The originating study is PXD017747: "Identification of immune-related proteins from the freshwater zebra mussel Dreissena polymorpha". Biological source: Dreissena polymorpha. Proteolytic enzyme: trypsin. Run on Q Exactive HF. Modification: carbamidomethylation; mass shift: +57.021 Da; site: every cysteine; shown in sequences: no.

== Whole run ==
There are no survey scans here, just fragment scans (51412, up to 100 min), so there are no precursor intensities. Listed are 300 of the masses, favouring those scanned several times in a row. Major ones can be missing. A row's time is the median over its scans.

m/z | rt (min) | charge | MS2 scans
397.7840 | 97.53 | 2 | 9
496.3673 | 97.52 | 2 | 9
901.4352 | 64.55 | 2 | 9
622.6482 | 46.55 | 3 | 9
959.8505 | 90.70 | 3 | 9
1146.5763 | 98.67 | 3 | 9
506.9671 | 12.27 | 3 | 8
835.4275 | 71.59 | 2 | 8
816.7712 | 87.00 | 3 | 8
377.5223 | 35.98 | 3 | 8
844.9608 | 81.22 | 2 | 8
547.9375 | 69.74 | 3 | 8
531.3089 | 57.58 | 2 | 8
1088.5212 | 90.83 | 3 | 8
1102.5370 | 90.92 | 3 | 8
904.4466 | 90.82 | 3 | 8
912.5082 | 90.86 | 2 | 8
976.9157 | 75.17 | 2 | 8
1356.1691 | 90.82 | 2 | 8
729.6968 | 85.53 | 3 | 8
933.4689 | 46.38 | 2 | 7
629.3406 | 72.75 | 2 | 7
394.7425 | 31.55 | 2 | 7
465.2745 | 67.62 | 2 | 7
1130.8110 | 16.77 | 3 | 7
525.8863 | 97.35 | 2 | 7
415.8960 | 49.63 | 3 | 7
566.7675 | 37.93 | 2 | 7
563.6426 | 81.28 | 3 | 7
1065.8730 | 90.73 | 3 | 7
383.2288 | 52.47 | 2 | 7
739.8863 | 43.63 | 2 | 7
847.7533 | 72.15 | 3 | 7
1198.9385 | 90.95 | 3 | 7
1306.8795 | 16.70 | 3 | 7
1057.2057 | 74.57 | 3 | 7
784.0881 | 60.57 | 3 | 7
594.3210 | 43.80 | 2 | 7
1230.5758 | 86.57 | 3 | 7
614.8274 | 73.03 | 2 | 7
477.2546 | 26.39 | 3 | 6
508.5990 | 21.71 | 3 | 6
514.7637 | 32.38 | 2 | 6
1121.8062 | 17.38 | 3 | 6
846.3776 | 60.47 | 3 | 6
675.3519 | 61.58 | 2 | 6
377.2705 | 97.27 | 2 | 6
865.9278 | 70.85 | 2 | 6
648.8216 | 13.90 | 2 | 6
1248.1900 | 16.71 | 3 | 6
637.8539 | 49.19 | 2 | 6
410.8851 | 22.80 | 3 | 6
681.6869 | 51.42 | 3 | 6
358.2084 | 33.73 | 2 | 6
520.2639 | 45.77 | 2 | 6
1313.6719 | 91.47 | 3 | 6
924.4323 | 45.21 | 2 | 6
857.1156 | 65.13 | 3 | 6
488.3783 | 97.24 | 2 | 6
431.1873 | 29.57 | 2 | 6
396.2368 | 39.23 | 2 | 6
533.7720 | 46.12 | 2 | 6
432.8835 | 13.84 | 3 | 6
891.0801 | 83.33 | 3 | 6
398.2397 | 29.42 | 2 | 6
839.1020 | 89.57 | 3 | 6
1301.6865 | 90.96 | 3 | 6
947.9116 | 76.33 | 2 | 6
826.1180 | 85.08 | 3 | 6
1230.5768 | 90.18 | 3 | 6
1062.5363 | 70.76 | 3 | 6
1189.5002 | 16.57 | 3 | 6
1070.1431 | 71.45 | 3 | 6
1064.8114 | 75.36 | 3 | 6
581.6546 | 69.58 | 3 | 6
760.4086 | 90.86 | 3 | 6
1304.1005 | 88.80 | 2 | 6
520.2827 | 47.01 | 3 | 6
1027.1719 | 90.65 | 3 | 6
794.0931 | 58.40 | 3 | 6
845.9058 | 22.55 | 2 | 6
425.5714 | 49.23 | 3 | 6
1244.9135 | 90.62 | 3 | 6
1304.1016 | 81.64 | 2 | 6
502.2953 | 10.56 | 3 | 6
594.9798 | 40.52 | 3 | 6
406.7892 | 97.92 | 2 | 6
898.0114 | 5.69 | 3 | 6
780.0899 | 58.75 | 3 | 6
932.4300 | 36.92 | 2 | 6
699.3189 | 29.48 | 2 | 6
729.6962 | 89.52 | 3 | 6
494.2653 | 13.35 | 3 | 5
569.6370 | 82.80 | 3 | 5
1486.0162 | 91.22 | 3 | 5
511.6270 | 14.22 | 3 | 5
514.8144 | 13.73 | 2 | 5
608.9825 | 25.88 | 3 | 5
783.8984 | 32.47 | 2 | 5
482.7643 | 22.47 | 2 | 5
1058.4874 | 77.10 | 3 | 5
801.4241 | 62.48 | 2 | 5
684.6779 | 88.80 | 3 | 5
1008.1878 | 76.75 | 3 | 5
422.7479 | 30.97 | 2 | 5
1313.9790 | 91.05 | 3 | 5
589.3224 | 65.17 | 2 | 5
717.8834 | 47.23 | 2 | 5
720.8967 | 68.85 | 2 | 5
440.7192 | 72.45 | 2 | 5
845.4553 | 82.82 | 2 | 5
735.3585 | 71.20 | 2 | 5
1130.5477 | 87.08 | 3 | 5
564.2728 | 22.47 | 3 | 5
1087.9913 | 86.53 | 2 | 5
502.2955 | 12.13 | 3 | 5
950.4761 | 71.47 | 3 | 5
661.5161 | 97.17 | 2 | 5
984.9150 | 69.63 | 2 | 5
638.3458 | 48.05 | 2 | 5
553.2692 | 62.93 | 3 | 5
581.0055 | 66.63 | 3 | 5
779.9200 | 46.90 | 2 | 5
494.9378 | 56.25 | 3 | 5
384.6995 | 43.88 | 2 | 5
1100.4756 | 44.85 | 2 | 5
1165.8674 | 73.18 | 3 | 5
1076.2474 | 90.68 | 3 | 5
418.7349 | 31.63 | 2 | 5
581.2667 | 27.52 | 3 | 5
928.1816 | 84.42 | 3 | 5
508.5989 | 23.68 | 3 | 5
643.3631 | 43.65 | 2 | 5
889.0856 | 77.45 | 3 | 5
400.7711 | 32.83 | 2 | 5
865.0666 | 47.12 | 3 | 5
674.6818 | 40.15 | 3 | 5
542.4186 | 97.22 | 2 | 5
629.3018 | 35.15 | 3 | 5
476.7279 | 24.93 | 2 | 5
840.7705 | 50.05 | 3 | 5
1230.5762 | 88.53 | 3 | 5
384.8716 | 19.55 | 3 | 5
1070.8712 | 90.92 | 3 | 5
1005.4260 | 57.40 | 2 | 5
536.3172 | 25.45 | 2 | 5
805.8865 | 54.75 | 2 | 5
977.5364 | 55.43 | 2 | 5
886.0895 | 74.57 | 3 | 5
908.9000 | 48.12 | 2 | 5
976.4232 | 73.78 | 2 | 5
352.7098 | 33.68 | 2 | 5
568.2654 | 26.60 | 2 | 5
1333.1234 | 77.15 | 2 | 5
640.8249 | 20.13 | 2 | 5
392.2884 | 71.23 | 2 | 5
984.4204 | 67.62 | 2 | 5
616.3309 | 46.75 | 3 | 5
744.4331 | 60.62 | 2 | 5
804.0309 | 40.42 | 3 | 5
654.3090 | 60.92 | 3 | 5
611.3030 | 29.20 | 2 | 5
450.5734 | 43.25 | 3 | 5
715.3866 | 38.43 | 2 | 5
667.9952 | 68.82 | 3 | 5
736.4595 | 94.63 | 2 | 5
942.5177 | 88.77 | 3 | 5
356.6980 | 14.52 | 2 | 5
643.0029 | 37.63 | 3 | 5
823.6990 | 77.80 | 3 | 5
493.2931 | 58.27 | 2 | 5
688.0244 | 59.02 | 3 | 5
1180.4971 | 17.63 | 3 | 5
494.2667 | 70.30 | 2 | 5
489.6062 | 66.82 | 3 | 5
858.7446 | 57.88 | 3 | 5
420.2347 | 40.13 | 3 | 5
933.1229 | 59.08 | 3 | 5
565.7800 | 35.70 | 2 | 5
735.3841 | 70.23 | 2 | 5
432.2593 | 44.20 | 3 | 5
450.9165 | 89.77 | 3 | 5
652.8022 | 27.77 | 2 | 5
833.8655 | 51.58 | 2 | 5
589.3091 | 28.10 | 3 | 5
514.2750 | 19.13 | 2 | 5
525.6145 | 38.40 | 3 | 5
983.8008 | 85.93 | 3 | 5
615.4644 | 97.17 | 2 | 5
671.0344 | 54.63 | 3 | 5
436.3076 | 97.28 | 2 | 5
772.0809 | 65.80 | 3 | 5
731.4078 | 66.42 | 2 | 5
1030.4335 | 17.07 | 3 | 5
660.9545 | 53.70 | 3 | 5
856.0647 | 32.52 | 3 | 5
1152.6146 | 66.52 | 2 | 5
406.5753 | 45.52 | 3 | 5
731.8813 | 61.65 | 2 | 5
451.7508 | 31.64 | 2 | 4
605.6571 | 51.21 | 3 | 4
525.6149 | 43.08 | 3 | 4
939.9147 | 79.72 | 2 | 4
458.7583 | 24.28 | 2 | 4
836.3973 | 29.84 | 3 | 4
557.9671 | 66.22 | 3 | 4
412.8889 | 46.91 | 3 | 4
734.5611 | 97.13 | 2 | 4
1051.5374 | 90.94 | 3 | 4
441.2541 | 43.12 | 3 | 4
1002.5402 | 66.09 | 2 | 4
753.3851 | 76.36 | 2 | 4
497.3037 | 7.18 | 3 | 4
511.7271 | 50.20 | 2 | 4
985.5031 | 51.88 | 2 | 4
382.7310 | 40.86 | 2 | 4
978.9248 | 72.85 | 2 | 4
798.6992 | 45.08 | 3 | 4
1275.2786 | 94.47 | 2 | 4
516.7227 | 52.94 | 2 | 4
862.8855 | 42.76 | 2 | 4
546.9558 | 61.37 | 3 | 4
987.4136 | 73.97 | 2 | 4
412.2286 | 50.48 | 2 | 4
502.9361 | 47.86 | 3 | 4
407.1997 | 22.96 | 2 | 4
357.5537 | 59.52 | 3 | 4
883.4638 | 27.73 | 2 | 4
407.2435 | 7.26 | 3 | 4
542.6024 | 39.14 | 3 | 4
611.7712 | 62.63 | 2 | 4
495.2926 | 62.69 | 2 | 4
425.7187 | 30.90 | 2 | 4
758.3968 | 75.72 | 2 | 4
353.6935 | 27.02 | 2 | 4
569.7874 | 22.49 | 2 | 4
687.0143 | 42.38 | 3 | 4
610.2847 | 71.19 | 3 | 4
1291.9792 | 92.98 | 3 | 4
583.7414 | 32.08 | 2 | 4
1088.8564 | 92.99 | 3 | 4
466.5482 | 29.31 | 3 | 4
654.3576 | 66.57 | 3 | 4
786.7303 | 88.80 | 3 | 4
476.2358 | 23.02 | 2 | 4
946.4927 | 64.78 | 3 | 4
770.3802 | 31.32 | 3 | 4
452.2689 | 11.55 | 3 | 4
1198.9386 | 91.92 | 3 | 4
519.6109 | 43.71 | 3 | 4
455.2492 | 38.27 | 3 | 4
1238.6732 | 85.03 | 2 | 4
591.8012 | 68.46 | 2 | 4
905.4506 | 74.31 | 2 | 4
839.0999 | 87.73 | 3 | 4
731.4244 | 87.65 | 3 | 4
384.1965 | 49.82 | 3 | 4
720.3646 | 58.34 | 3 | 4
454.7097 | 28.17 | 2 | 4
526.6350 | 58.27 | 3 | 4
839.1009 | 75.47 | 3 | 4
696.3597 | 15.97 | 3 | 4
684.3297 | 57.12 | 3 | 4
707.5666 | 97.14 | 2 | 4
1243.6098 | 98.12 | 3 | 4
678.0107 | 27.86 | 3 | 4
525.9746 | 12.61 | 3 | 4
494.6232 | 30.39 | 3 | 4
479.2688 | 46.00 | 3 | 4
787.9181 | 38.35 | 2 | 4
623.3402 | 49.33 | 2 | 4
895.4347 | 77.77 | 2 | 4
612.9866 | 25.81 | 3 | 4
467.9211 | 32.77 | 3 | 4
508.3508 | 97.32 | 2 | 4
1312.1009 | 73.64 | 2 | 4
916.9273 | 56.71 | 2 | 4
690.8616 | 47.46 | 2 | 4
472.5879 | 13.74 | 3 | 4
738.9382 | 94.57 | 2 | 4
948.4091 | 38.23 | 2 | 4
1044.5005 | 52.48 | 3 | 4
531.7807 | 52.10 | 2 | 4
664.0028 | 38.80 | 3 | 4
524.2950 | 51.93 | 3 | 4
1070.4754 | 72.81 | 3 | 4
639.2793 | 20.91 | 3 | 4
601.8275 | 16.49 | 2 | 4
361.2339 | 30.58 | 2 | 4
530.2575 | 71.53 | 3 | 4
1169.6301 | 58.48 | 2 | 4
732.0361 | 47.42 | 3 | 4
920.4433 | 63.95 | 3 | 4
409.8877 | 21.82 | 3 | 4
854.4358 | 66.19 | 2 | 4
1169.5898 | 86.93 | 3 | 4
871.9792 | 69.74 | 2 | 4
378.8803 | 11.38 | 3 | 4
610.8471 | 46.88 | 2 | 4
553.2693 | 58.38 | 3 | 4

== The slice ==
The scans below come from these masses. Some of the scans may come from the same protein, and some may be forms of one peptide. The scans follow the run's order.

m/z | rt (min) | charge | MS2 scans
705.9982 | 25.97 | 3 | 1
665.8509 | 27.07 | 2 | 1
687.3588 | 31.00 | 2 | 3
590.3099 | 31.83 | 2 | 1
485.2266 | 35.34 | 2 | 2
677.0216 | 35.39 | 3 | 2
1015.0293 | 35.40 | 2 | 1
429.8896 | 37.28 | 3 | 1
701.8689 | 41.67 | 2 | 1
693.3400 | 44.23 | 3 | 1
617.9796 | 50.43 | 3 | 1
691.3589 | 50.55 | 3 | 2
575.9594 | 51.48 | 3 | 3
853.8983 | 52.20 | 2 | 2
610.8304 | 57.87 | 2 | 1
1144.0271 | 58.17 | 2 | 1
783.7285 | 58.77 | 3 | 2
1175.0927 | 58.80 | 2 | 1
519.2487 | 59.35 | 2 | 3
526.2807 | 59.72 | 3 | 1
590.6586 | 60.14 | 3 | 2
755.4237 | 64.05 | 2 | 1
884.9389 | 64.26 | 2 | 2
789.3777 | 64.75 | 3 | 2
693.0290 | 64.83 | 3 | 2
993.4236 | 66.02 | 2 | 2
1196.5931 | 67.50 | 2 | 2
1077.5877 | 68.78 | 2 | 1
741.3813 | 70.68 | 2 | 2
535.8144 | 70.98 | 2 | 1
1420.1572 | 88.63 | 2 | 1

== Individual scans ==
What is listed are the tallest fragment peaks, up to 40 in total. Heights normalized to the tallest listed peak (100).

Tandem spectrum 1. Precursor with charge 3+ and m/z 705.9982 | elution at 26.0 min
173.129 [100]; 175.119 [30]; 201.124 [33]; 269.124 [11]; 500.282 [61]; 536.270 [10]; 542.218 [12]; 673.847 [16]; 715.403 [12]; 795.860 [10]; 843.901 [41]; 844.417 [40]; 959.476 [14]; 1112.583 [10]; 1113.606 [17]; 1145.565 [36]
What each peak is:
y1 175.12
y4 500.28
y6 715.40
y8 959.48
y10 1145.57
y16^2+ 843.90
b2 201.12
a2 173.13
internal NPG 269.12
internal PGNTGD 542.22
Peptide: TVDNPGNTGDSVDESKPVER, probability 90%
Protein: SAM domain-containing protein (DPMN_014139, A0A9D4S2F3)

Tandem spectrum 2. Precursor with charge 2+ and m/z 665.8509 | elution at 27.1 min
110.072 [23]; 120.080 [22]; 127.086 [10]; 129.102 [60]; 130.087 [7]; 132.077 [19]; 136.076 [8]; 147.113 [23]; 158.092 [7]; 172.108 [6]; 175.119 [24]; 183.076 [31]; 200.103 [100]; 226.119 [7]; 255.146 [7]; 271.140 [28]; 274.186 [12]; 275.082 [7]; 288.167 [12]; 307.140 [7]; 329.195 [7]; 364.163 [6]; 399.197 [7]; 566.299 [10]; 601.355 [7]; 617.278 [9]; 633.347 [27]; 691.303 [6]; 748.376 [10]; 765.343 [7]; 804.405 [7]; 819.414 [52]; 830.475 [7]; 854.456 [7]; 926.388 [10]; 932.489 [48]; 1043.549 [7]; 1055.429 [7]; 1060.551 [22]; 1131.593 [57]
What each peak is:
y1 147.11
y2 307.14
y3 364.16
y5 633.35
y6 748.38
y7 819.41
y8 932.49
y9 1060.55
y10 1131.59
y10^2+ 566.30
b2 200.10
b3 271.14
b4 399.20
b8 854.46
y1-18 129.10
y1-17 130.09
b2-17 183.08
a2 172.11
Peptide: AQAQIADRLGCK, probability 99%
Protein: Malate dehydrogenase (DPMN_087807, A0A9D4KTC6)

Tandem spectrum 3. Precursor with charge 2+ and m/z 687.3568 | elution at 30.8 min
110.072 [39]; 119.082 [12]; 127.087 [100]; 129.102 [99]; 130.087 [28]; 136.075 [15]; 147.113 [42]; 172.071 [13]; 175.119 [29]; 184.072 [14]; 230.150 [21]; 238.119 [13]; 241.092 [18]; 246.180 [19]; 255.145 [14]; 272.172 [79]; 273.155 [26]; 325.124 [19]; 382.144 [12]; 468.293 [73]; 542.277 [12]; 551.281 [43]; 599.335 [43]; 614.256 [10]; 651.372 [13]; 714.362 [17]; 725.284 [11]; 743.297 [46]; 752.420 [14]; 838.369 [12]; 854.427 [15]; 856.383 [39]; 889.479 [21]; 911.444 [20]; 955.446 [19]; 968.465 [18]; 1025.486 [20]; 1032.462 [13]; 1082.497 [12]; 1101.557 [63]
What each peak is:
y1 147.11
y2 246.18
y5 651.37
y6 752.42
y7 889.48
y9 1101.56
y9^2+ 551.28
b2 273.16
y1-18 129.10
y1-17 130.09
y9-18^2+ 542.28
b2-18 255.15
internal PDHTY 614.26
internal PDHTYE 743.30
imm. H 110.07
imm. Y 136.08
Peptide: TK[Carbamyl]PDHTYEIVK, probability 85%
Protein: Malate dehydrogenase (DPMN_087807, A0A9D4KTC6)

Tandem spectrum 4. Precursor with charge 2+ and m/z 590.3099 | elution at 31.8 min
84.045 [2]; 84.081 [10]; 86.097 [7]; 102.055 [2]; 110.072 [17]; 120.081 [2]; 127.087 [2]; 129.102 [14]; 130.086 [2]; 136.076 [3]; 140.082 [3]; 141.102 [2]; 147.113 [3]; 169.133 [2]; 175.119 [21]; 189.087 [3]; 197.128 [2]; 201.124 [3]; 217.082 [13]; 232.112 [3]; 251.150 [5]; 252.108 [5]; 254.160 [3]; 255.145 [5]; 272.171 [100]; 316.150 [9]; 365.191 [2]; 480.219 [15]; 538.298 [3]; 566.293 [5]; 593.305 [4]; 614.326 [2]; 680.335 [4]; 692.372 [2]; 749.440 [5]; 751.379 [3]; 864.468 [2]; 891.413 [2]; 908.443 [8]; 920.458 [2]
What each peak is:
y1 175.12
y2 272.17
y5 614.33
y6 751.38
y7 864.47
b2 217.08
b3 316.15
b5 566.29
b6 680.34
b8 908.44
y2-18 254.16
y2-17 255.15
b8-17 891.41
a2 189.09
a5 538.30
internal LH 251.15
internal HN 252.11
internal LHN 365.19
internal HNID 480.22
imm. E-18 84.05
imm. L/I 86.10
imm. E 102.06
imm. H 110.07
Peptide: SEVLHNIDPR, probability 99%
Protein: Sulfatase N-terminal domain-containing protein (DPMN_031888, A0A9D4M5H1)

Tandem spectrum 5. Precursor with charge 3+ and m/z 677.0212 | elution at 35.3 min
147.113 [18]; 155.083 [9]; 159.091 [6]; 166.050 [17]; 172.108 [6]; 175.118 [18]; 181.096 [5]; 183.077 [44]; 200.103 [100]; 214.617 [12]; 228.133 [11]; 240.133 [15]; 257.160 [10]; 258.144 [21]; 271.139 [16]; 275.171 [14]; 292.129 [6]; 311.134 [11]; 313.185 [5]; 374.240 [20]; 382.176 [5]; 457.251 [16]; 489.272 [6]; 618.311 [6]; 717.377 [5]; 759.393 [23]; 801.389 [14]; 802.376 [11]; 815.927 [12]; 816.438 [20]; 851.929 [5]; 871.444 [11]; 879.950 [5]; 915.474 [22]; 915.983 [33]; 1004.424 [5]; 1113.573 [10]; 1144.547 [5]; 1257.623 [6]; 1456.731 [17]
Against scan 2, this peptide measures about 698.35 Da heavier. Shared peaks include scan 2's b2, b3 and y1. Moved by the same mass, divided by the ion's charge: scan 2's y10^2+ to 915.47 (y16^2+ here).
What each peak is:
y1 147.11
y2 275.17
y3 374.24
y4 489.27
y5 618.31
y6 717.38
y13^2+ 759.39
y14^2+ 815.93
y15^2+ 879.95
y16^2+ 915.47
b2 200.10
b3 271.14
y2-18 257.16
y2-17 258.14
y15-17^2+ 871.44
b2-17 183.08
b4-17 382.18
a2 172.11
internal VQ 228.13
internal AQI 313.19
y16^2+ 13C 915.98
Peptide: AQAQIADRLGCKVEDVQK, probability 99%
Protein: Malate dehydrogenase (DPMN_087807, A0A9D4KTC6)

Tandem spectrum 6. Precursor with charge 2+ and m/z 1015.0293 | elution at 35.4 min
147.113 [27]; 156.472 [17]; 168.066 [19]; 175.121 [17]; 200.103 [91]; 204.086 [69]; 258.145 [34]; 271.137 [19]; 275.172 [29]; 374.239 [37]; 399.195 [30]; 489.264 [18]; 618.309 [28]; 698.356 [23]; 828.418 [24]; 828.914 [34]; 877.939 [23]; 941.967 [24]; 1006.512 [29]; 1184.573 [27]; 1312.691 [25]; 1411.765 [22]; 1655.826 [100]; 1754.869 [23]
Same neutral mass as scan 5, in a different charge state and at about the same time. The peaks in common include that scan's b2, b3, y1, y2, y3, y4 and y5.
What each peak is:
y1 147.11
y2 275.17
y3 374.24
y4 489.26
y5 618.31
b2 200.10
b3 271.14
b4 399.20
b7 698.36
b11 1184.57
b12 1312.69
b13 1411.77
b15 1655.83
b15^2+ 828.42
b16 1754.87
b16^2+ 877.94
b17^2+ 941.97
y2-17 258.15
precursor-17^2+ 1006.51
b15^2+ 13C 828.91
Peptide: AQAQIADRLGCKVEDVQK, probability 99%
Protein: Malate dehydrogenase (DPMN_087807, A0A9D4KTC6)

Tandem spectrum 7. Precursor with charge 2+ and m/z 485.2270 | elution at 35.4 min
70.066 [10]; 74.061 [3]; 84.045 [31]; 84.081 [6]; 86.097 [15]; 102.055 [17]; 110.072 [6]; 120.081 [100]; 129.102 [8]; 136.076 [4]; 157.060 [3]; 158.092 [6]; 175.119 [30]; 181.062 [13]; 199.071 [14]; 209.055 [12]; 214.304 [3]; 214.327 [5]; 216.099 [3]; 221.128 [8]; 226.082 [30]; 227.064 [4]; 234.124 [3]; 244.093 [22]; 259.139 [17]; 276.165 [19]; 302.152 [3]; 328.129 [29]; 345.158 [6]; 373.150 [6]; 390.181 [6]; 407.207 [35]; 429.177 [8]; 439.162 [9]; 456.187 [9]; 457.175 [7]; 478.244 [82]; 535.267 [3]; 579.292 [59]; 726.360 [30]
What each peak is:
y1 175.12
y2 276.17
y3 407.21
y4 478.24
y5 579.29
y6 726.36
b2 244.09
y1-17 158.09
y2-17 259.14
y3-17 390.18
b2-18 226.08
b2-17 227.06
b3-18 373.15
a1 102.06
a2 216.10
imm. T 74.06
imm. E-18 84.05
imm. F 120.08
Peptide: ENFTAMTR, probability 99%
Protein: Malate dehydrogenase (DPMN_087807, A0A9D4KTC6)

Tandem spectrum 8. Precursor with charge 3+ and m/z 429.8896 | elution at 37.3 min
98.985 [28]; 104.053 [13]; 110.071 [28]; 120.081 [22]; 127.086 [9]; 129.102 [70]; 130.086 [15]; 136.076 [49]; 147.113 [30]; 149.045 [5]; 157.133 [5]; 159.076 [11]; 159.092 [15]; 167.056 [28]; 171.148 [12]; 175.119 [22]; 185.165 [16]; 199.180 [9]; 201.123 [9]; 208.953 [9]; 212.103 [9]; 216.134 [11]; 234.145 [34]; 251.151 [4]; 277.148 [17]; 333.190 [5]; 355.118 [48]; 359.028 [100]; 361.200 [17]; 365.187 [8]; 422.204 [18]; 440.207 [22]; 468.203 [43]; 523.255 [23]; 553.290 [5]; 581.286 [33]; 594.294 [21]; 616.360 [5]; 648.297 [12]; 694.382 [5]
What each peak is:
y1 147.11
y2 234.15
y3 365.19
y4 422.20
y5 523.26
y6 594.29
b3 355.12
b4 468.20
b5 581.29
y1-18 129.10
y1-17 130.09
y2-18 216.13
a4 440.21
a5 553.29
imm. M 104.05
imm. H 110.07
Peptide: CGHLIIATGMSK, probability 99%
Protein: Uncharacterized protein (DPMN_041224, A0A9D4CWU0)

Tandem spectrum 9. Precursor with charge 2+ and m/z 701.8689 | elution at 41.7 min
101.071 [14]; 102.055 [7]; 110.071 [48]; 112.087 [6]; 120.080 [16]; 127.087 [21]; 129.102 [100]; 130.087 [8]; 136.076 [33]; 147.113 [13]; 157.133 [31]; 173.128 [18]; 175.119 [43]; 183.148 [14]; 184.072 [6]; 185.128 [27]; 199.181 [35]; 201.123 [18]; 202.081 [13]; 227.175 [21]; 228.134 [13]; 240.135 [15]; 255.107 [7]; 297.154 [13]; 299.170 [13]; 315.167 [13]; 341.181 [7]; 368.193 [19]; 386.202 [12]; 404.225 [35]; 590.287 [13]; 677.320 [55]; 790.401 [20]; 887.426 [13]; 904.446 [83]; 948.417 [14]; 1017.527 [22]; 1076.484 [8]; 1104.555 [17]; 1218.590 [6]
What each peak is:
y1 175.12
y3 404.23
y5 590.29
y6 677.32
y7 790.40
y8 904.45
y9 1017.53
y10 1104.56
y11 1218.59
b2 185.13
b3 299.17
b4 386.20
y8-17 887.43
b4-18 368.19
a2 157.13
internal SI-28 173.13
internal NS-18 184.07
internal SI 201.12
internal NS 202.08
internal IN 228.13
internal NSI-18 297.15
internal NSI 315.17
imm. Q 101.07
imm. R-17 112.09
Peptide: IANSINISADTQR, probability 99%
Protein: Ubiquitin-like domain-containing protein (DPMN_147778, A0A9D4F9M2)

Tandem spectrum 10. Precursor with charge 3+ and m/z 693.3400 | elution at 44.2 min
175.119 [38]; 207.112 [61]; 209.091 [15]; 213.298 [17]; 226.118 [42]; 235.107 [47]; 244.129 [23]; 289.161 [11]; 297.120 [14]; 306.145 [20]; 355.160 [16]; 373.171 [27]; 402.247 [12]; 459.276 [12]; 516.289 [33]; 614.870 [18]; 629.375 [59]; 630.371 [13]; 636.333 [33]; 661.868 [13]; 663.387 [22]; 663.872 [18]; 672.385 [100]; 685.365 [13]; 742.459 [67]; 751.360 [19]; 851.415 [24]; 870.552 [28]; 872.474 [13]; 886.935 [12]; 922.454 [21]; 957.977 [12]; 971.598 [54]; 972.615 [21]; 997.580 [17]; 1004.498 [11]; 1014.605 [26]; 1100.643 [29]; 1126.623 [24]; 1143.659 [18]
What each peak is:
y1 175.12
y3 459.28
y10^2+ 636.33
y12^2+ 751.36
y14^2+ 851.42
y15^2+ 886.94
y16^2+ 922.45
y17^2+ 957.98
b2 235.11
b3 306.15
a2 207.11
internal AAT-18 226.12
internal AAT 244.13
Peptide: YAAATVDDLHLYNGDRQR, probability 90%
Protein: Uncharacterized protein (DPMN_186670, A0A9D4DQ24)

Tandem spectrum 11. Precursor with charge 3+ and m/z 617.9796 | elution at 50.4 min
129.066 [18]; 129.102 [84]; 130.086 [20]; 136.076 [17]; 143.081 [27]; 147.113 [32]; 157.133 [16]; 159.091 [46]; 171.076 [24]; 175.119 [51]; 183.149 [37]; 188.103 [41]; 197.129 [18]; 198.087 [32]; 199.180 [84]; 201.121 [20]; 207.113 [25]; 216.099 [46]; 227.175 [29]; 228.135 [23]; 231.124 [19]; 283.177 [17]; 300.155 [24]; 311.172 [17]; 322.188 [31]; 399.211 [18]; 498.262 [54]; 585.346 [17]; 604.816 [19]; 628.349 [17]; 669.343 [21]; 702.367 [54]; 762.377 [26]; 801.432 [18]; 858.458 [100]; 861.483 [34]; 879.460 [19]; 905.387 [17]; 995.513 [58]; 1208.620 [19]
What each peak is:
y1 175.12
y3 399.21
y6 702.37
y7 801.43
y8 858.46
y9 995.51
y9^2+ 498.26
y12 1208.62
y12^2+ 604.82
y13^2+ 669.34
y14^2+ 762.38
b2 216.10
b2-18 198.09
b3-18 311.17
a2 188.10
imm. W 159.09
Peptide: NTLWEGGVHGVGFVHSR, probability 99%
Protein: Sulfatase N-terminal domain-containing protein (DPMN_031888, A0A9D4M5H1)

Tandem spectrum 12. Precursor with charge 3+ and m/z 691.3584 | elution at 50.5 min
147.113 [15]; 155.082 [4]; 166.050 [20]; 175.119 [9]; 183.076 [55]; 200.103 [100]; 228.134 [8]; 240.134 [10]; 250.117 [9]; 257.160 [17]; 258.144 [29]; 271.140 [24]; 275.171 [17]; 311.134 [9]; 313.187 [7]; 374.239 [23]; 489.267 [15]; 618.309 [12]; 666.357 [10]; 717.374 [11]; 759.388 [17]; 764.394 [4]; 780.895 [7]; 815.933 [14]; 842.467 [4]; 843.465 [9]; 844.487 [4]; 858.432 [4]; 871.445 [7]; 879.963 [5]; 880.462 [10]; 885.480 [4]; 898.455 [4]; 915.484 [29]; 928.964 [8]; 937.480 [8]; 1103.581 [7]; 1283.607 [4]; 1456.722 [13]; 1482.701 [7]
What each peak is: -
Peptide: unknown

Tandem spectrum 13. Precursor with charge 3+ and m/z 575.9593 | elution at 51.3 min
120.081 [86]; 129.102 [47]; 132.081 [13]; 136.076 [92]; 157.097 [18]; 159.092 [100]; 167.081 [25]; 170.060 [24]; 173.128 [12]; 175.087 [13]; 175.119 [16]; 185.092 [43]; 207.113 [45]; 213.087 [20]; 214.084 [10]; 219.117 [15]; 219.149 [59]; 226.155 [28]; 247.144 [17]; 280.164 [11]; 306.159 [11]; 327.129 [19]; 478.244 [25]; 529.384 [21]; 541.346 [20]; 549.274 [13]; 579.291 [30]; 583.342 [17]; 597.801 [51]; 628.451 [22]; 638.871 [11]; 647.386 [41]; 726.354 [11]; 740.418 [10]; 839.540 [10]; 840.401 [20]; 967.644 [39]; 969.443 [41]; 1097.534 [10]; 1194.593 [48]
Against scan 7, this peptide measures about 756.42 Da heavier. The peaks in common include scan 7's y1, y4, y5 and y6.
What each peak is:
y1 175.12
y4 478.24
y5 579.29
y6 726.35
y7 840.40
y8 969.44
y9 1097.53
y9^2+ 549.27
y10 1194.59
y10^2+ 597.80
a2 207.11
internal PS-28 157.10
internal PS-18 167.08
internal PS 185.09
internal PK 226.16
imm. F 120.08
imm. Y 136.08
Peptide: YAPSIPKENFTAMTR, probability 99%
Protein: Malate dehydrogenase (DPMN_087807, A0A9D4KTC6)

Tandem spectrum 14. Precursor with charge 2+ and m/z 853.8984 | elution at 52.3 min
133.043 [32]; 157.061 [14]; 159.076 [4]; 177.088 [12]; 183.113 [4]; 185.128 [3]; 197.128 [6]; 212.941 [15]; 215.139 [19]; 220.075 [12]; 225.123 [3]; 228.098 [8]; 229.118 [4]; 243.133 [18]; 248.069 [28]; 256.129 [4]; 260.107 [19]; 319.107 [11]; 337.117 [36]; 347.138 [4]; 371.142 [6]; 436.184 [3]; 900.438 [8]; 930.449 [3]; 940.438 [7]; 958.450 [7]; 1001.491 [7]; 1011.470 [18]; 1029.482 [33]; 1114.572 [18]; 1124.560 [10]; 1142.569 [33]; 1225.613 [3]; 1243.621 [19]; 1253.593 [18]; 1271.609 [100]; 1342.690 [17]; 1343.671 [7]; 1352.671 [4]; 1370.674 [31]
What each peak is:
y2 177.09
y3 337.12
y4 436.18
b2 243.13
b8 958.45
b9 1029.48
b10 1142.57
b11 1271.61
b12 1370.67
y2-18 159.08
y3-18 319.11
b2-18 225.12
b8-18 940.44
b9-18 1011.47
b10-18 1124.56
b11-18 1253.59
b12-18 1352.67
a2 215.14
a8 930.45
a9 1001.49
a10 1114.57
a11 1243.62
a12 1342.69
internal AL 185.13
internal CS-28 220.08
internal EV 229.12
internal CS 248.07
internal VC 260.11
internal VCS 347.14
imm. C(cam) 133.04
Peptide: ELEEERATALEVCSA, probability 99%
Protein: Malate dehydrogenase (DPMN_087807, A0A9D4KTC6)

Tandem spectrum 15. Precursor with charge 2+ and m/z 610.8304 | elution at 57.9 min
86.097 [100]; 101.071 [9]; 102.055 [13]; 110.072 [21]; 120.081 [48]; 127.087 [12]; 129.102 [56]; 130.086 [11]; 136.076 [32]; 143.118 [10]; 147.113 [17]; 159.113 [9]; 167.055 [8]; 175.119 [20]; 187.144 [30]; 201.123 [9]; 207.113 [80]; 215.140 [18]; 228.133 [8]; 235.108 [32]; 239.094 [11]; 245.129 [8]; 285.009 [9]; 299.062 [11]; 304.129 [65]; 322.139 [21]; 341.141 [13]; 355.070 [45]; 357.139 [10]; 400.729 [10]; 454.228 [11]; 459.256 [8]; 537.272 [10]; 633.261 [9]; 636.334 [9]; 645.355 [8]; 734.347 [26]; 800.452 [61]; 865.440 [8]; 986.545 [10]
What each peak is:
y1 147.11
y7 800.45
y7^2+ 400.73
y9 986.55
b2 235.11
b3 322.14
y1-18 129.10
y1-17 130.09
b3-18 304.13
a2 207.11
internal LT-28 187.14
internal TV 201.12
internal LT 215.14
internal NL 228.13
internal PENL 454.23
imm. L/I 86.10
imm. E 102.06
imm. F 120.08
Peptide: SFSVPENLTVK, probability 90%
Protein: Ubiquitin-like domain-containing protein (DPMN_147778, A0A9D4F9M2)

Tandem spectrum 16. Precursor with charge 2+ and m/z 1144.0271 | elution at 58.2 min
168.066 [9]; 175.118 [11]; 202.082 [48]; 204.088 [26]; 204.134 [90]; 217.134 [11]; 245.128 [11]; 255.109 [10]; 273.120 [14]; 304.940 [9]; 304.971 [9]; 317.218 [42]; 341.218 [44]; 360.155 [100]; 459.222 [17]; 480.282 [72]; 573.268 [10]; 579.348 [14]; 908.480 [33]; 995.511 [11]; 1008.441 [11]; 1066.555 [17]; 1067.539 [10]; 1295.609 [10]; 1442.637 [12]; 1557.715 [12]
What each peak is:
y2 204.13
y3 317.22
y4 480.28
y5 579.35
y9 908.48
y10 995.51
y11 1066.56
y13 1295.61
y14 1442.64
b2 202.08
b3 273.12
b3-18 255.11
a3 245.13
internal PFD 360.16
internal PFDV 459.22
internal PFDVN 573.27
Peptide: NSAPFDVNM[Oxidation]NDASGTGNVYIGK, probability 90%
Protein: Uncharacterized protein (DPMN_186670, A0A9D4DQ24)

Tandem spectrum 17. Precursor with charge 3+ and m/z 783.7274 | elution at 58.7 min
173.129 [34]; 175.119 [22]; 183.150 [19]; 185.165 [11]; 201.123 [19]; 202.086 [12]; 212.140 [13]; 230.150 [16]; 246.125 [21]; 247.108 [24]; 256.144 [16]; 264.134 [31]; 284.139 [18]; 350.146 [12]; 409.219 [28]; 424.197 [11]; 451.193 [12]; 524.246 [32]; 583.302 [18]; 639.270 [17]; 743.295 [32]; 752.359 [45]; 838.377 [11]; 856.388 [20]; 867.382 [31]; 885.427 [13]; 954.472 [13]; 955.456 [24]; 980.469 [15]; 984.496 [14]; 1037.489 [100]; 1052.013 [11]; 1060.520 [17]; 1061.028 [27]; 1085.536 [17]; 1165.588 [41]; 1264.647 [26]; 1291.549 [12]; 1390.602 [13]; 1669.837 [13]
What each peak is:
y1 175.12
y3 409.22
y4 524.25
y5 639.27
y6 752.36
y7 867.38
y8 980.47
y9 1037.49
y10 1165.59
y10^2+ 583.30
y11 1264.65
y14 1669.84
y16^2+ 954.47
y18^2+ 1060.52
b2 230.15
b9 1085.54
y18-17^2+ 1052.01
b2-18 212.14
internal PDH 350.15
internal PDHT 451.19
internal PDHTYE 743.30
y18^2+ 13C 1061.03
Peptide: TKPDHTYEIVKGLDIDDFSR, probability 99%
Protein: Malate dehydrogenase (DPMN_087807, A0A9D4KTC6)

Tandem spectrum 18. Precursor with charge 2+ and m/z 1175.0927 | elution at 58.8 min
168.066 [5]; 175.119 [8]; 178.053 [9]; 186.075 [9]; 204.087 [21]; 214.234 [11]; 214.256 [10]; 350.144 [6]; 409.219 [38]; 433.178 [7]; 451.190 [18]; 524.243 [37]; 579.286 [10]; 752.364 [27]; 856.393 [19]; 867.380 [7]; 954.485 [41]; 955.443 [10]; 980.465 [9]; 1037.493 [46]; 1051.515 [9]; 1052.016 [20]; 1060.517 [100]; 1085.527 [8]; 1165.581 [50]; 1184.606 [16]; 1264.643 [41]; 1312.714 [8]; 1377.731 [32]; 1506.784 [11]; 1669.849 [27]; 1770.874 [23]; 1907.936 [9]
The same neutral mass as scan 17, at another charge and at about the same time. The peaks in common include that scan's y7, y8, y9, y10, y11, y14, y16^2+ and y18^2+.
What each peak is:
y1 175.12
y3 409.22
y4 524.24
y6 752.36
y7 867.38
y8 980.47
y9 1037.49
y10 1165.58
y11 1264.64
y12 1377.73
y13 1506.78
y14 1669.85
y15 1770.87
y16 1907.94
y16^2+ 954.49
y18^2+ 1060.52
b5 579.29
b9 1085.53
b10 1184.61
b11 1312.71
y18-18^2+ 1051.52
y18-17^2+ 1052.02
internal PDH 350.14
internal PDHT 451.19
Peptide: TKPDHTYEIVKGLDIDDFSR, probability 99%
Protein: Malate dehydrogenase (DPMN_087807, A0A9D4KTC6)

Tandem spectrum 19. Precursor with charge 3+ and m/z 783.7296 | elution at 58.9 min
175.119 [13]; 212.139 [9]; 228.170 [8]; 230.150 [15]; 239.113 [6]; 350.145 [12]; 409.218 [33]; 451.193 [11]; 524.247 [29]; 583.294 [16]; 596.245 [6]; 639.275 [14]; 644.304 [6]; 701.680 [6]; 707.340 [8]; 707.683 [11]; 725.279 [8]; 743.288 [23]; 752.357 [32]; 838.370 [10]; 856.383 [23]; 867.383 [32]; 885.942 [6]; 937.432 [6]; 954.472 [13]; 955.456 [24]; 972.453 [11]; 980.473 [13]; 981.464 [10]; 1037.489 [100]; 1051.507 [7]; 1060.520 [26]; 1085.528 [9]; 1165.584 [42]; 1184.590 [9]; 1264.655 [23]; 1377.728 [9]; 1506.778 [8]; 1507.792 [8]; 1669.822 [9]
Same neutral mass as scan 18, at another charge and at about the same time. Shared peaks include that scan's y9, y10, y11, y12, y13, y14, y16^2+ and y18^2+.
What each peak is:
y1 175.12
y3 409.22
y4 524.25
y5 639.28
y6 752.36
y7 867.38
y8 980.47
y9 1037.49
y10 1165.58
y10^2+ 583.29
y11 1264.66
y12 1377.73
y13 1506.78
y14 1669.82
y15^2+ 885.94
y16^2+ 954.47
y18^2+ 1060.52
b2 230.15
b8 972.45
b9 1085.53
b10 1184.59
y18-18^2+ 1051.51
b2-18 212.14
internal VK 228.17
internal HT 239.11
internal PDH 350.15
internal PDHT 451.19
y13 13C 1507.79
Peptide: TKPDHTYEIVKGLDIDDFSR, probability 99%
Protein: Malate dehydrogenase (DPMN_087807, A0A9D4KTC6)

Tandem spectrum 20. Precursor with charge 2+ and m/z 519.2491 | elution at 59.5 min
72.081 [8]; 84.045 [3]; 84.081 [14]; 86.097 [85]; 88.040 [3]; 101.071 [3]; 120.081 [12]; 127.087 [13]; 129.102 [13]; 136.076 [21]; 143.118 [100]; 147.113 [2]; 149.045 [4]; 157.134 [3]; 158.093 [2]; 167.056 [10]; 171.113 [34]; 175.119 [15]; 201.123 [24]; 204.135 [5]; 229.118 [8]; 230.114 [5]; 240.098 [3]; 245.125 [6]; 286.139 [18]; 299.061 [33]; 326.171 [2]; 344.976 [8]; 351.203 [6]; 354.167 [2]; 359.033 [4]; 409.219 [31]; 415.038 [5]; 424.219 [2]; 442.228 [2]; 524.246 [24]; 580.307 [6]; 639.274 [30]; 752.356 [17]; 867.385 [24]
Relative to scan 17, this peptide measures about 1311.68 Da lighter. Recurring here: scan 17's y1, y3, y4, y5, y6 and y7.
What each peak is:
y1 175.12
y3 409.22
y4 524.25
y5 639.27
y6 752.36
y7 867.39
b2 171.11
b3 286.14
y1-17 158.09
y2-17 245.13
a2 143.12
internal LD-28 201.12
internal LD 229.12
imm. L/I 86.10
imm. D 88.04
imm. F 120.08
Peptide: GLDIDDFSR, probability 99%
Protein: Malate dehydrogenase (DPMN_087807, A0A9D4KTC6)

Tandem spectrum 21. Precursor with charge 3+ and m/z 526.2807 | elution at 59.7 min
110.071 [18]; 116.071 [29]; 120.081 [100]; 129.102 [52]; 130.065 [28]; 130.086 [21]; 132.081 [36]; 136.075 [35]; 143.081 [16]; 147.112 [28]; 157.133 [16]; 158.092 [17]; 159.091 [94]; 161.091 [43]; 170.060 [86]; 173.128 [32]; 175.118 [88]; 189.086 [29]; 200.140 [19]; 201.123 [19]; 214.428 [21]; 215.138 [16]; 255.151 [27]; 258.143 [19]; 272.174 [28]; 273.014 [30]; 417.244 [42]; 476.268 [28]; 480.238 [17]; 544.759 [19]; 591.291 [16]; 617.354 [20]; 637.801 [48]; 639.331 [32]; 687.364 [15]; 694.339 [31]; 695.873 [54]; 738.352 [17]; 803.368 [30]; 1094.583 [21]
What each peak is:
y1 175.12
y3 417.24
y5 617.35
y10^2+ 639.33
y11^2+ 695.87
y1-17 158.09
y11-17^2+ 687.36
a2 272.17
imm. F 120.08
imm. W 159.09
Peptide: WLNREFNSIIER, probability 90%
Protein: PH domain-containing protein (DPMN_174406, A0A9D4E4K2)

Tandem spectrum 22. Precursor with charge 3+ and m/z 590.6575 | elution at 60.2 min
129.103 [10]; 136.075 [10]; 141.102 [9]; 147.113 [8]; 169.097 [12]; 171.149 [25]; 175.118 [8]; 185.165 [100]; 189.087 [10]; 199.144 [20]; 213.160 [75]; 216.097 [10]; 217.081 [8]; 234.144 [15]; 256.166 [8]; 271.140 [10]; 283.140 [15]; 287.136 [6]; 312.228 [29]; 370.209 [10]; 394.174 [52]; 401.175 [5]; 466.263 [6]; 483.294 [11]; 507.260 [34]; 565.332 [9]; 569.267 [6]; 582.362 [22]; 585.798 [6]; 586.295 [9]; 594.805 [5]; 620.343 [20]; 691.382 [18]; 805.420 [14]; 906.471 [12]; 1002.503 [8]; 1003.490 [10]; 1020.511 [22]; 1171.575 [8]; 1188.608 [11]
What each peak is:
y1 147.11
y2 234.14
y3 394.17
y4 507.26
y5 620.34
y6 691.38
y7 805.42
y8 906.47
y9 1020.51
y11 1188.61
y11^2+ 594.81
b2 213.16
b3 312.23
b6 582.36
y1-18 129.10
y9-18 1002.50
y9-17 1003.49
y11-17 1171.58
y11-18^2+ 585.80
y11-17^2+ 586.30
b6-17 565.33
a2 185.17
internal PA-28 141.10
internal PA 169.10
internal VV-28 171.15
internal VV 199.14
internal NT 216.10
internal VVG 256.17
internal VGN 271.14
internal NPA 283.14
internal ANT 287.14
internal VVGN 370.21
internal ANTN 401.18
internal PANTNA 569.27
Peptide: VIVVGNPANTNALICSK, probability 99%
Protein: Malate dehydrogenase (DPMN_087807, A0A9D4KTC6)

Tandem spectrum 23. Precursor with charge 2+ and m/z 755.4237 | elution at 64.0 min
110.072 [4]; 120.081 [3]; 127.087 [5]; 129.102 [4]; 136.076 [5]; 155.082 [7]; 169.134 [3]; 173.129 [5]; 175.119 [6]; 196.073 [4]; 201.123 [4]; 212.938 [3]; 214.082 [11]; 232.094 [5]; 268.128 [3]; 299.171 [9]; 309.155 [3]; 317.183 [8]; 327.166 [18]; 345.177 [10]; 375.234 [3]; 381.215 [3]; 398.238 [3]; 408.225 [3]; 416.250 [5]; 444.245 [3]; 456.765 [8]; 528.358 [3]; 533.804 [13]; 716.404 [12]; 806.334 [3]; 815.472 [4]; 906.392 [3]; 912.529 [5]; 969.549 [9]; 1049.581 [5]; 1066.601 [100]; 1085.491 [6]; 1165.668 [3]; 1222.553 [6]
What each peak is:
y1 175.12
y3 375.23
y7 716.40
y8 815.47
y9 912.53
y9^2+ 456.77
y10 969.55
y11 1066.60
y11^2+ 533.80
y12 1165.67
b3 232.09
b4 345.18
b5 444.25
y11-17 1049.58
b3-18 214.08
b4-18 327.17
a4 317.18
a5 416.25
internal PG-28 127.09
internal PG 155.08
internal SL-28 173.13
internal SL 201.12
internal PGPVG 408.23
Peptide: GSSLVPGPVGNAVSLR, probability 99%
Protein: Uncharacterized protein (DPMN_186670, A0A9D4DQ24)

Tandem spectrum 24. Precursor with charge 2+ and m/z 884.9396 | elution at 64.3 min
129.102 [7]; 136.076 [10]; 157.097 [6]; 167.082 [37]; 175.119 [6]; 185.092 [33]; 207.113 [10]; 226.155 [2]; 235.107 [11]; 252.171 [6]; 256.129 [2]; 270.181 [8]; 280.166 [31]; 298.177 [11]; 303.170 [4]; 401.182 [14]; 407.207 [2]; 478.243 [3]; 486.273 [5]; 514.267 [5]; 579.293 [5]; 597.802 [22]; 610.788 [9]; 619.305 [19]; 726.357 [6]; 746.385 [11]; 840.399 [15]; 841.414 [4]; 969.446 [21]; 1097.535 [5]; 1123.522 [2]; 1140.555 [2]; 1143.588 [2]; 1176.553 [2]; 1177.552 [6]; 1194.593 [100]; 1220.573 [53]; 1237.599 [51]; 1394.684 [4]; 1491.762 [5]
What each peak is: -
Peptide: not identified

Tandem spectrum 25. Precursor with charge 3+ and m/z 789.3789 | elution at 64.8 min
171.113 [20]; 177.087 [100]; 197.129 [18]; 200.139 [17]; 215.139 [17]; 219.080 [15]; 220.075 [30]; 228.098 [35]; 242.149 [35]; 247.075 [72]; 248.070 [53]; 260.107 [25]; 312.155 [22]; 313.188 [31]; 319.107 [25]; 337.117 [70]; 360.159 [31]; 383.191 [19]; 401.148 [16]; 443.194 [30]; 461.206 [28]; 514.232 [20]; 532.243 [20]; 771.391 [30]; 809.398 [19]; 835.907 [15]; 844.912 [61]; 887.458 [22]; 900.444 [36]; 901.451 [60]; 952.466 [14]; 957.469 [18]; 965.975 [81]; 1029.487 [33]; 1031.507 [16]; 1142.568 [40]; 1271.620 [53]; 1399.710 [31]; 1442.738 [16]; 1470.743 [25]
What each peak is:
y2 177.09
y3 337.12
b2 247.08
b3 360.16
b4 461.21
b5 532.24
b9 1031.51
b14^2+ 809.40
b15^2+ 844.91
b16^2+ 901.45
b17^2+ 965.98
y3-18 319.11
b4-18 443.19
b5-18 514.23
b15-18^2+ 835.91
b17-17^2+ 957.47
a2 219.08
internal LT-18 197.13
internal AK 200.14
internal LT 215.14
internal CS-28 220.08
internal CS 248.07
internal VC 260.11
Peptide: MDLTAKELEEERATALEVCSA, probability 99%
Protein: Malate dehydrogenase (DPMN_087807, A0A9D4KTC6)

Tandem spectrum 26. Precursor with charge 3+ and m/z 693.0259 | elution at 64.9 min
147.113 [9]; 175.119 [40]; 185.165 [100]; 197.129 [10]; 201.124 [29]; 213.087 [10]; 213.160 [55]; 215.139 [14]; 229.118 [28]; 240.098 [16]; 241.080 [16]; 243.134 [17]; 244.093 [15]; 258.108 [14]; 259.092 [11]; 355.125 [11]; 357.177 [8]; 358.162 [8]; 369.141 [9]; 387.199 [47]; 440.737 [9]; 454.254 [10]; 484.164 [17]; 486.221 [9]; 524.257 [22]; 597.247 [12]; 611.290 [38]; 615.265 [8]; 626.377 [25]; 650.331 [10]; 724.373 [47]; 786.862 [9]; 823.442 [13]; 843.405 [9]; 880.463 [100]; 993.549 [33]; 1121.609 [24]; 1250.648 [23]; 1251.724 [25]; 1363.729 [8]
What each peak is:
y1 175.12
y3 387.20
y4 524.26
y5 611.29
y6 724.37
y7 823.44
y8 880.46
y8^2+ 440.74
y9 993.55
y10 1121.61
y11 1250.65
y12 1363.73
b2 213.16
a2 185.17
internal LS 201.12
internal PD 213.09
internal LE-28 215.14
internal DL 229.12
internal EQ-18 240.10
internal EE-18 241.08
internal LE 243.13
internal QD 244.09
internal EQ 258.11
internal EE 259.09
internal QDL 357.18
internal DLE 358.16
internal EQDL 486.22
Peptide: VLEEQDLEQIGVLSHPDR, probability 99%
Protein: SAM domain-containing protein (DPMN_014139, A0A9D4S2F3)

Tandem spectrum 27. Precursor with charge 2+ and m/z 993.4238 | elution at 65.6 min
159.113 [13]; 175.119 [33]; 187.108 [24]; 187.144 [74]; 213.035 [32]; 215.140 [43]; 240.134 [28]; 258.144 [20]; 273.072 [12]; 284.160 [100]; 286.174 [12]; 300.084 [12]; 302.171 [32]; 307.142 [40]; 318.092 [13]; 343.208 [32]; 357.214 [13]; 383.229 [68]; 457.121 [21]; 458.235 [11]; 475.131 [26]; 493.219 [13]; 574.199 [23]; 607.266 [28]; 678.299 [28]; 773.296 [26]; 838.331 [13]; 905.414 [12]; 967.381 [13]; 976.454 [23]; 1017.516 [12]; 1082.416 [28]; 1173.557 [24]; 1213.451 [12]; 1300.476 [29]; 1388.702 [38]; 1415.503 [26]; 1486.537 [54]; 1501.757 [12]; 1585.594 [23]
What each peak is:
y2 307.14
y3 493.22
y4 607.27
y5 678.30
y6 838.33
y7 967.38
y8 1082.42
y9 1213.45
y10 1300.48
y11 1415.50
y12 1486.54
y13 1585.59
b2 215.14
b3 302.17
b3-18 284.16
b4-18 383.23
a2 187.14
internal SV-28 159.11
internal SV 187.11
internal SVV 286.17
internal SVVA 357.21
Peptide: TLSVVADSMDECANWCK, probability 99%
Protein: PH domain-containing protein (DPMN_174406, A0A9D4E4K2)

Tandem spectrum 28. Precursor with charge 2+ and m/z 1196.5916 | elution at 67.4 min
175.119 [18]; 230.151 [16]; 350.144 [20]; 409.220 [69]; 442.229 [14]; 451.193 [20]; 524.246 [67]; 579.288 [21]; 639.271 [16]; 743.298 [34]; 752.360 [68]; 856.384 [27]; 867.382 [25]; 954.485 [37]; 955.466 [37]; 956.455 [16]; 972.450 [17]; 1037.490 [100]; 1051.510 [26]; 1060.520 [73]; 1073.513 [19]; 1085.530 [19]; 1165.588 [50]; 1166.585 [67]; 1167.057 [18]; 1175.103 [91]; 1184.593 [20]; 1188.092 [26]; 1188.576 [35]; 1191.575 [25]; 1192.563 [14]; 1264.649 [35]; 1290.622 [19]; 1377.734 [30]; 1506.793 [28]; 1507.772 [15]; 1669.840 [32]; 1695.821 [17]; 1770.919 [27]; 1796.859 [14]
What each peak is: -
Peptide: no confident match

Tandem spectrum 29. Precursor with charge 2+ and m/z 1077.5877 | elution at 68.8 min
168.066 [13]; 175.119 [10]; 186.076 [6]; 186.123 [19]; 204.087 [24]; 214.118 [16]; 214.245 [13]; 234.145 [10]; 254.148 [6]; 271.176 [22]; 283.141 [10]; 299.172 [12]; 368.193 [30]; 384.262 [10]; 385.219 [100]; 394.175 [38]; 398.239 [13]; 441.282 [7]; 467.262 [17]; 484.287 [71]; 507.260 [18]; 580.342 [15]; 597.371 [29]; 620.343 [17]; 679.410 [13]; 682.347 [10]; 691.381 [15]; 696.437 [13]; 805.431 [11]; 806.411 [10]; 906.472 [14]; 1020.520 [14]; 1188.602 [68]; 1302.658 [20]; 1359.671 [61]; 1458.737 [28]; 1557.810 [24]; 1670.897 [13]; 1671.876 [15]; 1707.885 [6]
Relative to scan 22, the neutral mass is about 384.21 Da heavier. Shared peaks include scan 22's y2, y3, y4, y5, y6, y8, y9 and y11. Shifted by that mass: that scan's b2 to 597.37 (b5 here), b3 to 696.44 (b6 here).
What each peak is:
y2 234.15
y3 394.18
y4 507.26
y5 620.34
y6 691.38
y8 906.47
y9 1020.52
y11 1188.60
y12 1302.66
y13 1359.67
y14 1458.74
y15 1557.81
y16 1670.90
b2 214.12
b3 385.22
b4 484.29
b5 597.37
b6 696.44
b3-17 368.19
b4-17 467.26
b5-17 580.34
b6-17 679.41
a2 186.12
internal VK[Carbamyl] 271.18
internal NPA 283.14
internal NAL 299.17
internal K[Carbamyl]VI 384.26
Peptide: NVK[Carbamyl]VIVVGNPANTNALICSK, probability 90%
Protein: Malate dehydrogenase (DPMN_087807, A0A9D4KTC6)

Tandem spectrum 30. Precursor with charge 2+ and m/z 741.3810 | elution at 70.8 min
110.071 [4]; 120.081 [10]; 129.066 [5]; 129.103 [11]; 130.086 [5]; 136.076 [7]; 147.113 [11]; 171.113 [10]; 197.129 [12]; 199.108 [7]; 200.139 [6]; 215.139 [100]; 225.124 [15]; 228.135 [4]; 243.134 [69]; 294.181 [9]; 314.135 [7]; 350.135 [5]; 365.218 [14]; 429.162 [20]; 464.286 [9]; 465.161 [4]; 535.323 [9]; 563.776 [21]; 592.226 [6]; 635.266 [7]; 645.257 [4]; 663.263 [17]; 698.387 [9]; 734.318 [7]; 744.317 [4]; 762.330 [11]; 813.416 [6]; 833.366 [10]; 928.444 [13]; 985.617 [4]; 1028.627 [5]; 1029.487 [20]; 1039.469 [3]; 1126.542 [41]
What each peak is:
y1 147.11
y2 294.18
y3 365.22
y4 464.29
y5 535.32
y6 698.39
y7 813.42
y8 928.44
y9 1029.49
y10 1126.54
y10^2+ 563.78
b2 243.13
y1-18 129.10
y1-17 130.09
b2-18 225.12
a2 215.14
internal AV 171.11
internal PT 199.11
internal PTD 314.14
internal DYA 350.14
internal PTDD 429.16
internal DDYA 465.16
internal PTDDY 592.23
internal PTDDYA 663.26
imm. F 120.08
imm. Y 136.08
Peptide: EIIPTDDYAVAFK, probability 99%
Protein: Malate dehydrogenase (DPMN_087807, A0A9D4KTC6)

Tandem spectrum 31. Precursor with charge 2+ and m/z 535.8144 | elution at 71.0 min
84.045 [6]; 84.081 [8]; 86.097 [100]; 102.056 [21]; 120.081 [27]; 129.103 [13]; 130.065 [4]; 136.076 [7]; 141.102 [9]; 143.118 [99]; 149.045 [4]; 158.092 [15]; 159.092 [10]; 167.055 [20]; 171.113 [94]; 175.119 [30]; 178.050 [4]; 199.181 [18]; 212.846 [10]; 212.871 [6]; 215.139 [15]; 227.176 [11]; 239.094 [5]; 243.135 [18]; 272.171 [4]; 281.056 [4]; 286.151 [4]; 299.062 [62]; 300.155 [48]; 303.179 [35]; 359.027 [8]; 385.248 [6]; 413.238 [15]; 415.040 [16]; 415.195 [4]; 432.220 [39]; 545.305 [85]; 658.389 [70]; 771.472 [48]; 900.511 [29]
What each peak is:
y1 175.12
y3 303.18
y4 432.22
y5 545.31
y6 658.39
y7 771.47
y8 900.51
b2 171.11
b3 300.16
b4 413.24
y1-17 158.09
y3-17 286.15
y4-17 415.20
a2 143.12
a4 385.25
internal LL-28 199.18
internal LE-28 215.14
internal LL 227.18
internal LE 243.14
imm. E-18 84.05
imm. L/I 86.10
imm. E 102.06
Peptide: GLELLIEGAR, probability 99%
Protein: PH domain-containing protein (DPMN_174406, A0A9D4E4K2)

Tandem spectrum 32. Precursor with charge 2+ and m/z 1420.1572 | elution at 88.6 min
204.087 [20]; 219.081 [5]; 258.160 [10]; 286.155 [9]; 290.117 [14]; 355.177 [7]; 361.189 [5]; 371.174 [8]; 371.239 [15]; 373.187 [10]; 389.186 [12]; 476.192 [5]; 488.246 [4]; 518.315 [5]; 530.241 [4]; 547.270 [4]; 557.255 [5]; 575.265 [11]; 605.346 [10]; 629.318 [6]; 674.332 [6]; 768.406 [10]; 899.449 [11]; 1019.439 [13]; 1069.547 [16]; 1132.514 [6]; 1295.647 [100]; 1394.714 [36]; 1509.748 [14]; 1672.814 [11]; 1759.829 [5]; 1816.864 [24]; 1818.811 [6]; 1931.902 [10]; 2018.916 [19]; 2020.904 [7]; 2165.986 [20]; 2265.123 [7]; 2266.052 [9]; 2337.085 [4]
What each peak is:
y3 371.24
y4 518.32
y5 605.35
y6 768.41
y7 899.45
y9 1069.55
y11 1295.65
y12 1394.71
y13 1509.75
y14 1672.81
y15 1759.83
y16 1816.86
y17 1931.90
y18 2018.92
y19 2165.99
b2 286.16
b3 373.19
b5 575.27
b6 674.33
b3-18 355.18
b5-18 557.26
a2 258.16
a5 547.27
internal SM 219.08
internal SMA 290.12
internal VSMA 389.19
Peptide: WVSMAVFSDGSYDVPEGLMYSFPVR, probability 99%
Protein: Malate dehydrogenase (DPMN_087807, A0A9D4KTC6)

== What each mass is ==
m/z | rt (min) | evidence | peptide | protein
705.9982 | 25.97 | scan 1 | TVDNPGNTGDSVDESKPVER | SAM domain-containing protein (A0A9D4S2F3)
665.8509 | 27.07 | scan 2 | AQAQIADRLGCK | Malate dehydrogenase (A0A9D4KTC6)
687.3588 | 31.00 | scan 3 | TK[Carbamyl]PDHTYEIVK | Malate dehydrogenase (A0A9D4KTC6)
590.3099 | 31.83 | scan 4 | SEVLHNIDPR | Sulfatase N-terminal domain-containing protein (A0A9D4M5H1)
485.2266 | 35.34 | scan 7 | ENFTAMTR | Malate dehydrogenase (A0A9D4KTC6)
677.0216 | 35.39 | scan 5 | AQAQIADRLGCKVEDVQK | Malate dehydrogenase (A0A9D4KTC6)
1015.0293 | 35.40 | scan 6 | AQAQIADRLGCKVEDVQK | Malate dehydrogenase (A0A9D4KTC6)
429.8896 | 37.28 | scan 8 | CGHLIIATGMSK | Uncharacterized protein (A0A9D4CWU0)
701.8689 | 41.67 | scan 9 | IANSINISADTQR | Ubiquitin-like domain-containing protein (A0A9D4F9M2)
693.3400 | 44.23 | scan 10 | YAAATVDDLHLYNGDRQR | Uncharacterized protein (A0A9D4DQ24)
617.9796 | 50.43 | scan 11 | NTLWEGGVHGVGFVHSR | Sulfatase N-terminal domain-containing protein (A0A9D4M5H1)
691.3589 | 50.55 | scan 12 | no label | -
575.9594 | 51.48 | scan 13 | YAPSIPKENFTAMTR | Malate dehydrogenase (A0A9D4KTC6)
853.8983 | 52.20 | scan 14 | ELEEERATALEVCSA | Malate dehydrogenase (A0A9D4KTC6)
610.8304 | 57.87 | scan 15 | SFSVPENLTVK | Ubiquitin-like domain-containing protein (A0A9D4F9M2)
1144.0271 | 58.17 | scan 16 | NSAPFDVNM[Oxidation]NDASGTGNVYIGK | Uncharacterized protein (A0A9D4DQ24)
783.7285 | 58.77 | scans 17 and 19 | TKPDHTYEIVKGLDIDDFSR | Malate dehydrogenase (A0A9D4KTC6)
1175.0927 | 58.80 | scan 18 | TKPDHTYEIVKGLDIDDFSR | Malate dehydrogenase (A0A9D4KTC6)
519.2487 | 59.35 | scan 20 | GLDIDDFSR | Malate dehydrogenase (A0A9D4KTC6)
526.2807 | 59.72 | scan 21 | WLNREFNSIIER | PH domain-containing protein (A0A9D4E4K2)
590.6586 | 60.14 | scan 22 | VIVVGNPANTNALICSK | Malate dehydrogenase (A0A9D4KTC6)
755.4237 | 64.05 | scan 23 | GSSLVPGPVGNAVSLR | Uncharacterized protein (A0A9D4DQ24)
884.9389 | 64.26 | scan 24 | no label | -
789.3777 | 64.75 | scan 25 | MDLTAKELEEERATALEVCSA | Malate dehydrogenase (A0A9D4KTC6)
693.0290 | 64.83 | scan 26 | VLEEQDLEQIGVLSHPDR | SAM domain-containing protein (A0A9D4S2F3)
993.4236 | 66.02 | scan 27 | TLSVVADSMDECANWCK | PH domain-containing protein (A0A9D4E4K2)
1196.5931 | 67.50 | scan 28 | no label | -
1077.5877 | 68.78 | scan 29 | NVK[Carbamyl]VIVVGNPANTNALICSK | Malate dehydrogenase (A0A9D4KTC6)
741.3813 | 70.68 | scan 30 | EIIPTDDYAVAFK | Malate dehydrogenase (A0A9D4KTC6)
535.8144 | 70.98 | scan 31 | GLELLIEGAR | PH domain-containing protein (A0A9D4E4K2)
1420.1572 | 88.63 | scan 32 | WVSMAVFSDGSYDVPEGLMYSFPVR | Malate dehydrogenase (A0A9D4KTC6)

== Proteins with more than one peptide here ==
- Scans 1 and 26: 2 peptides of SAM domain-containing protein (DPMN_014139, A0A9D4S2F3). These scans cover residues 112-131 and 370-387 of its 616 residues.
- Scans 2, 3, 5, 6, 7, 13, 14, 17, 18, 19, 20, 22, 25, 29, 30 and 32: 13 peptides of Malate dehydrogenase (DPMN_087807, A0A9D4KTC6). These scans cover residues 67-79, 123-157, 163-180, 266-310 and 313-333 of its 333 residues.
- Scans 4 and 11: 2 peptides of Sulfatase N-terminal domain-containing protein (DPMN_031888, A0A9D4M5H1). These scans cover residues 330-346 and 400-409 of its 564 residues.
- Scans 9 and 15: 2 peptides of Ubiquitin-like domain-containing protein (DPMN_147778, A0A9D4F9M2). These scans cover residues 78-88 and 94-106 of its 184 residues.
- Scans 10, 16 and 23: 3 peptides of Uncharacterized protein (DPMN_186670, A0A9D4DQ24). These scans cover residues 425-442, 909-924 and 1030-1051 of its 1428 residues.
- Scans 21, 27 and 31: 3 peptides of PH domain-containing protein (DPMN_174406, A0A9D4E4K2). These scans cover residues 45-71 and 82-93 of its 150 residues.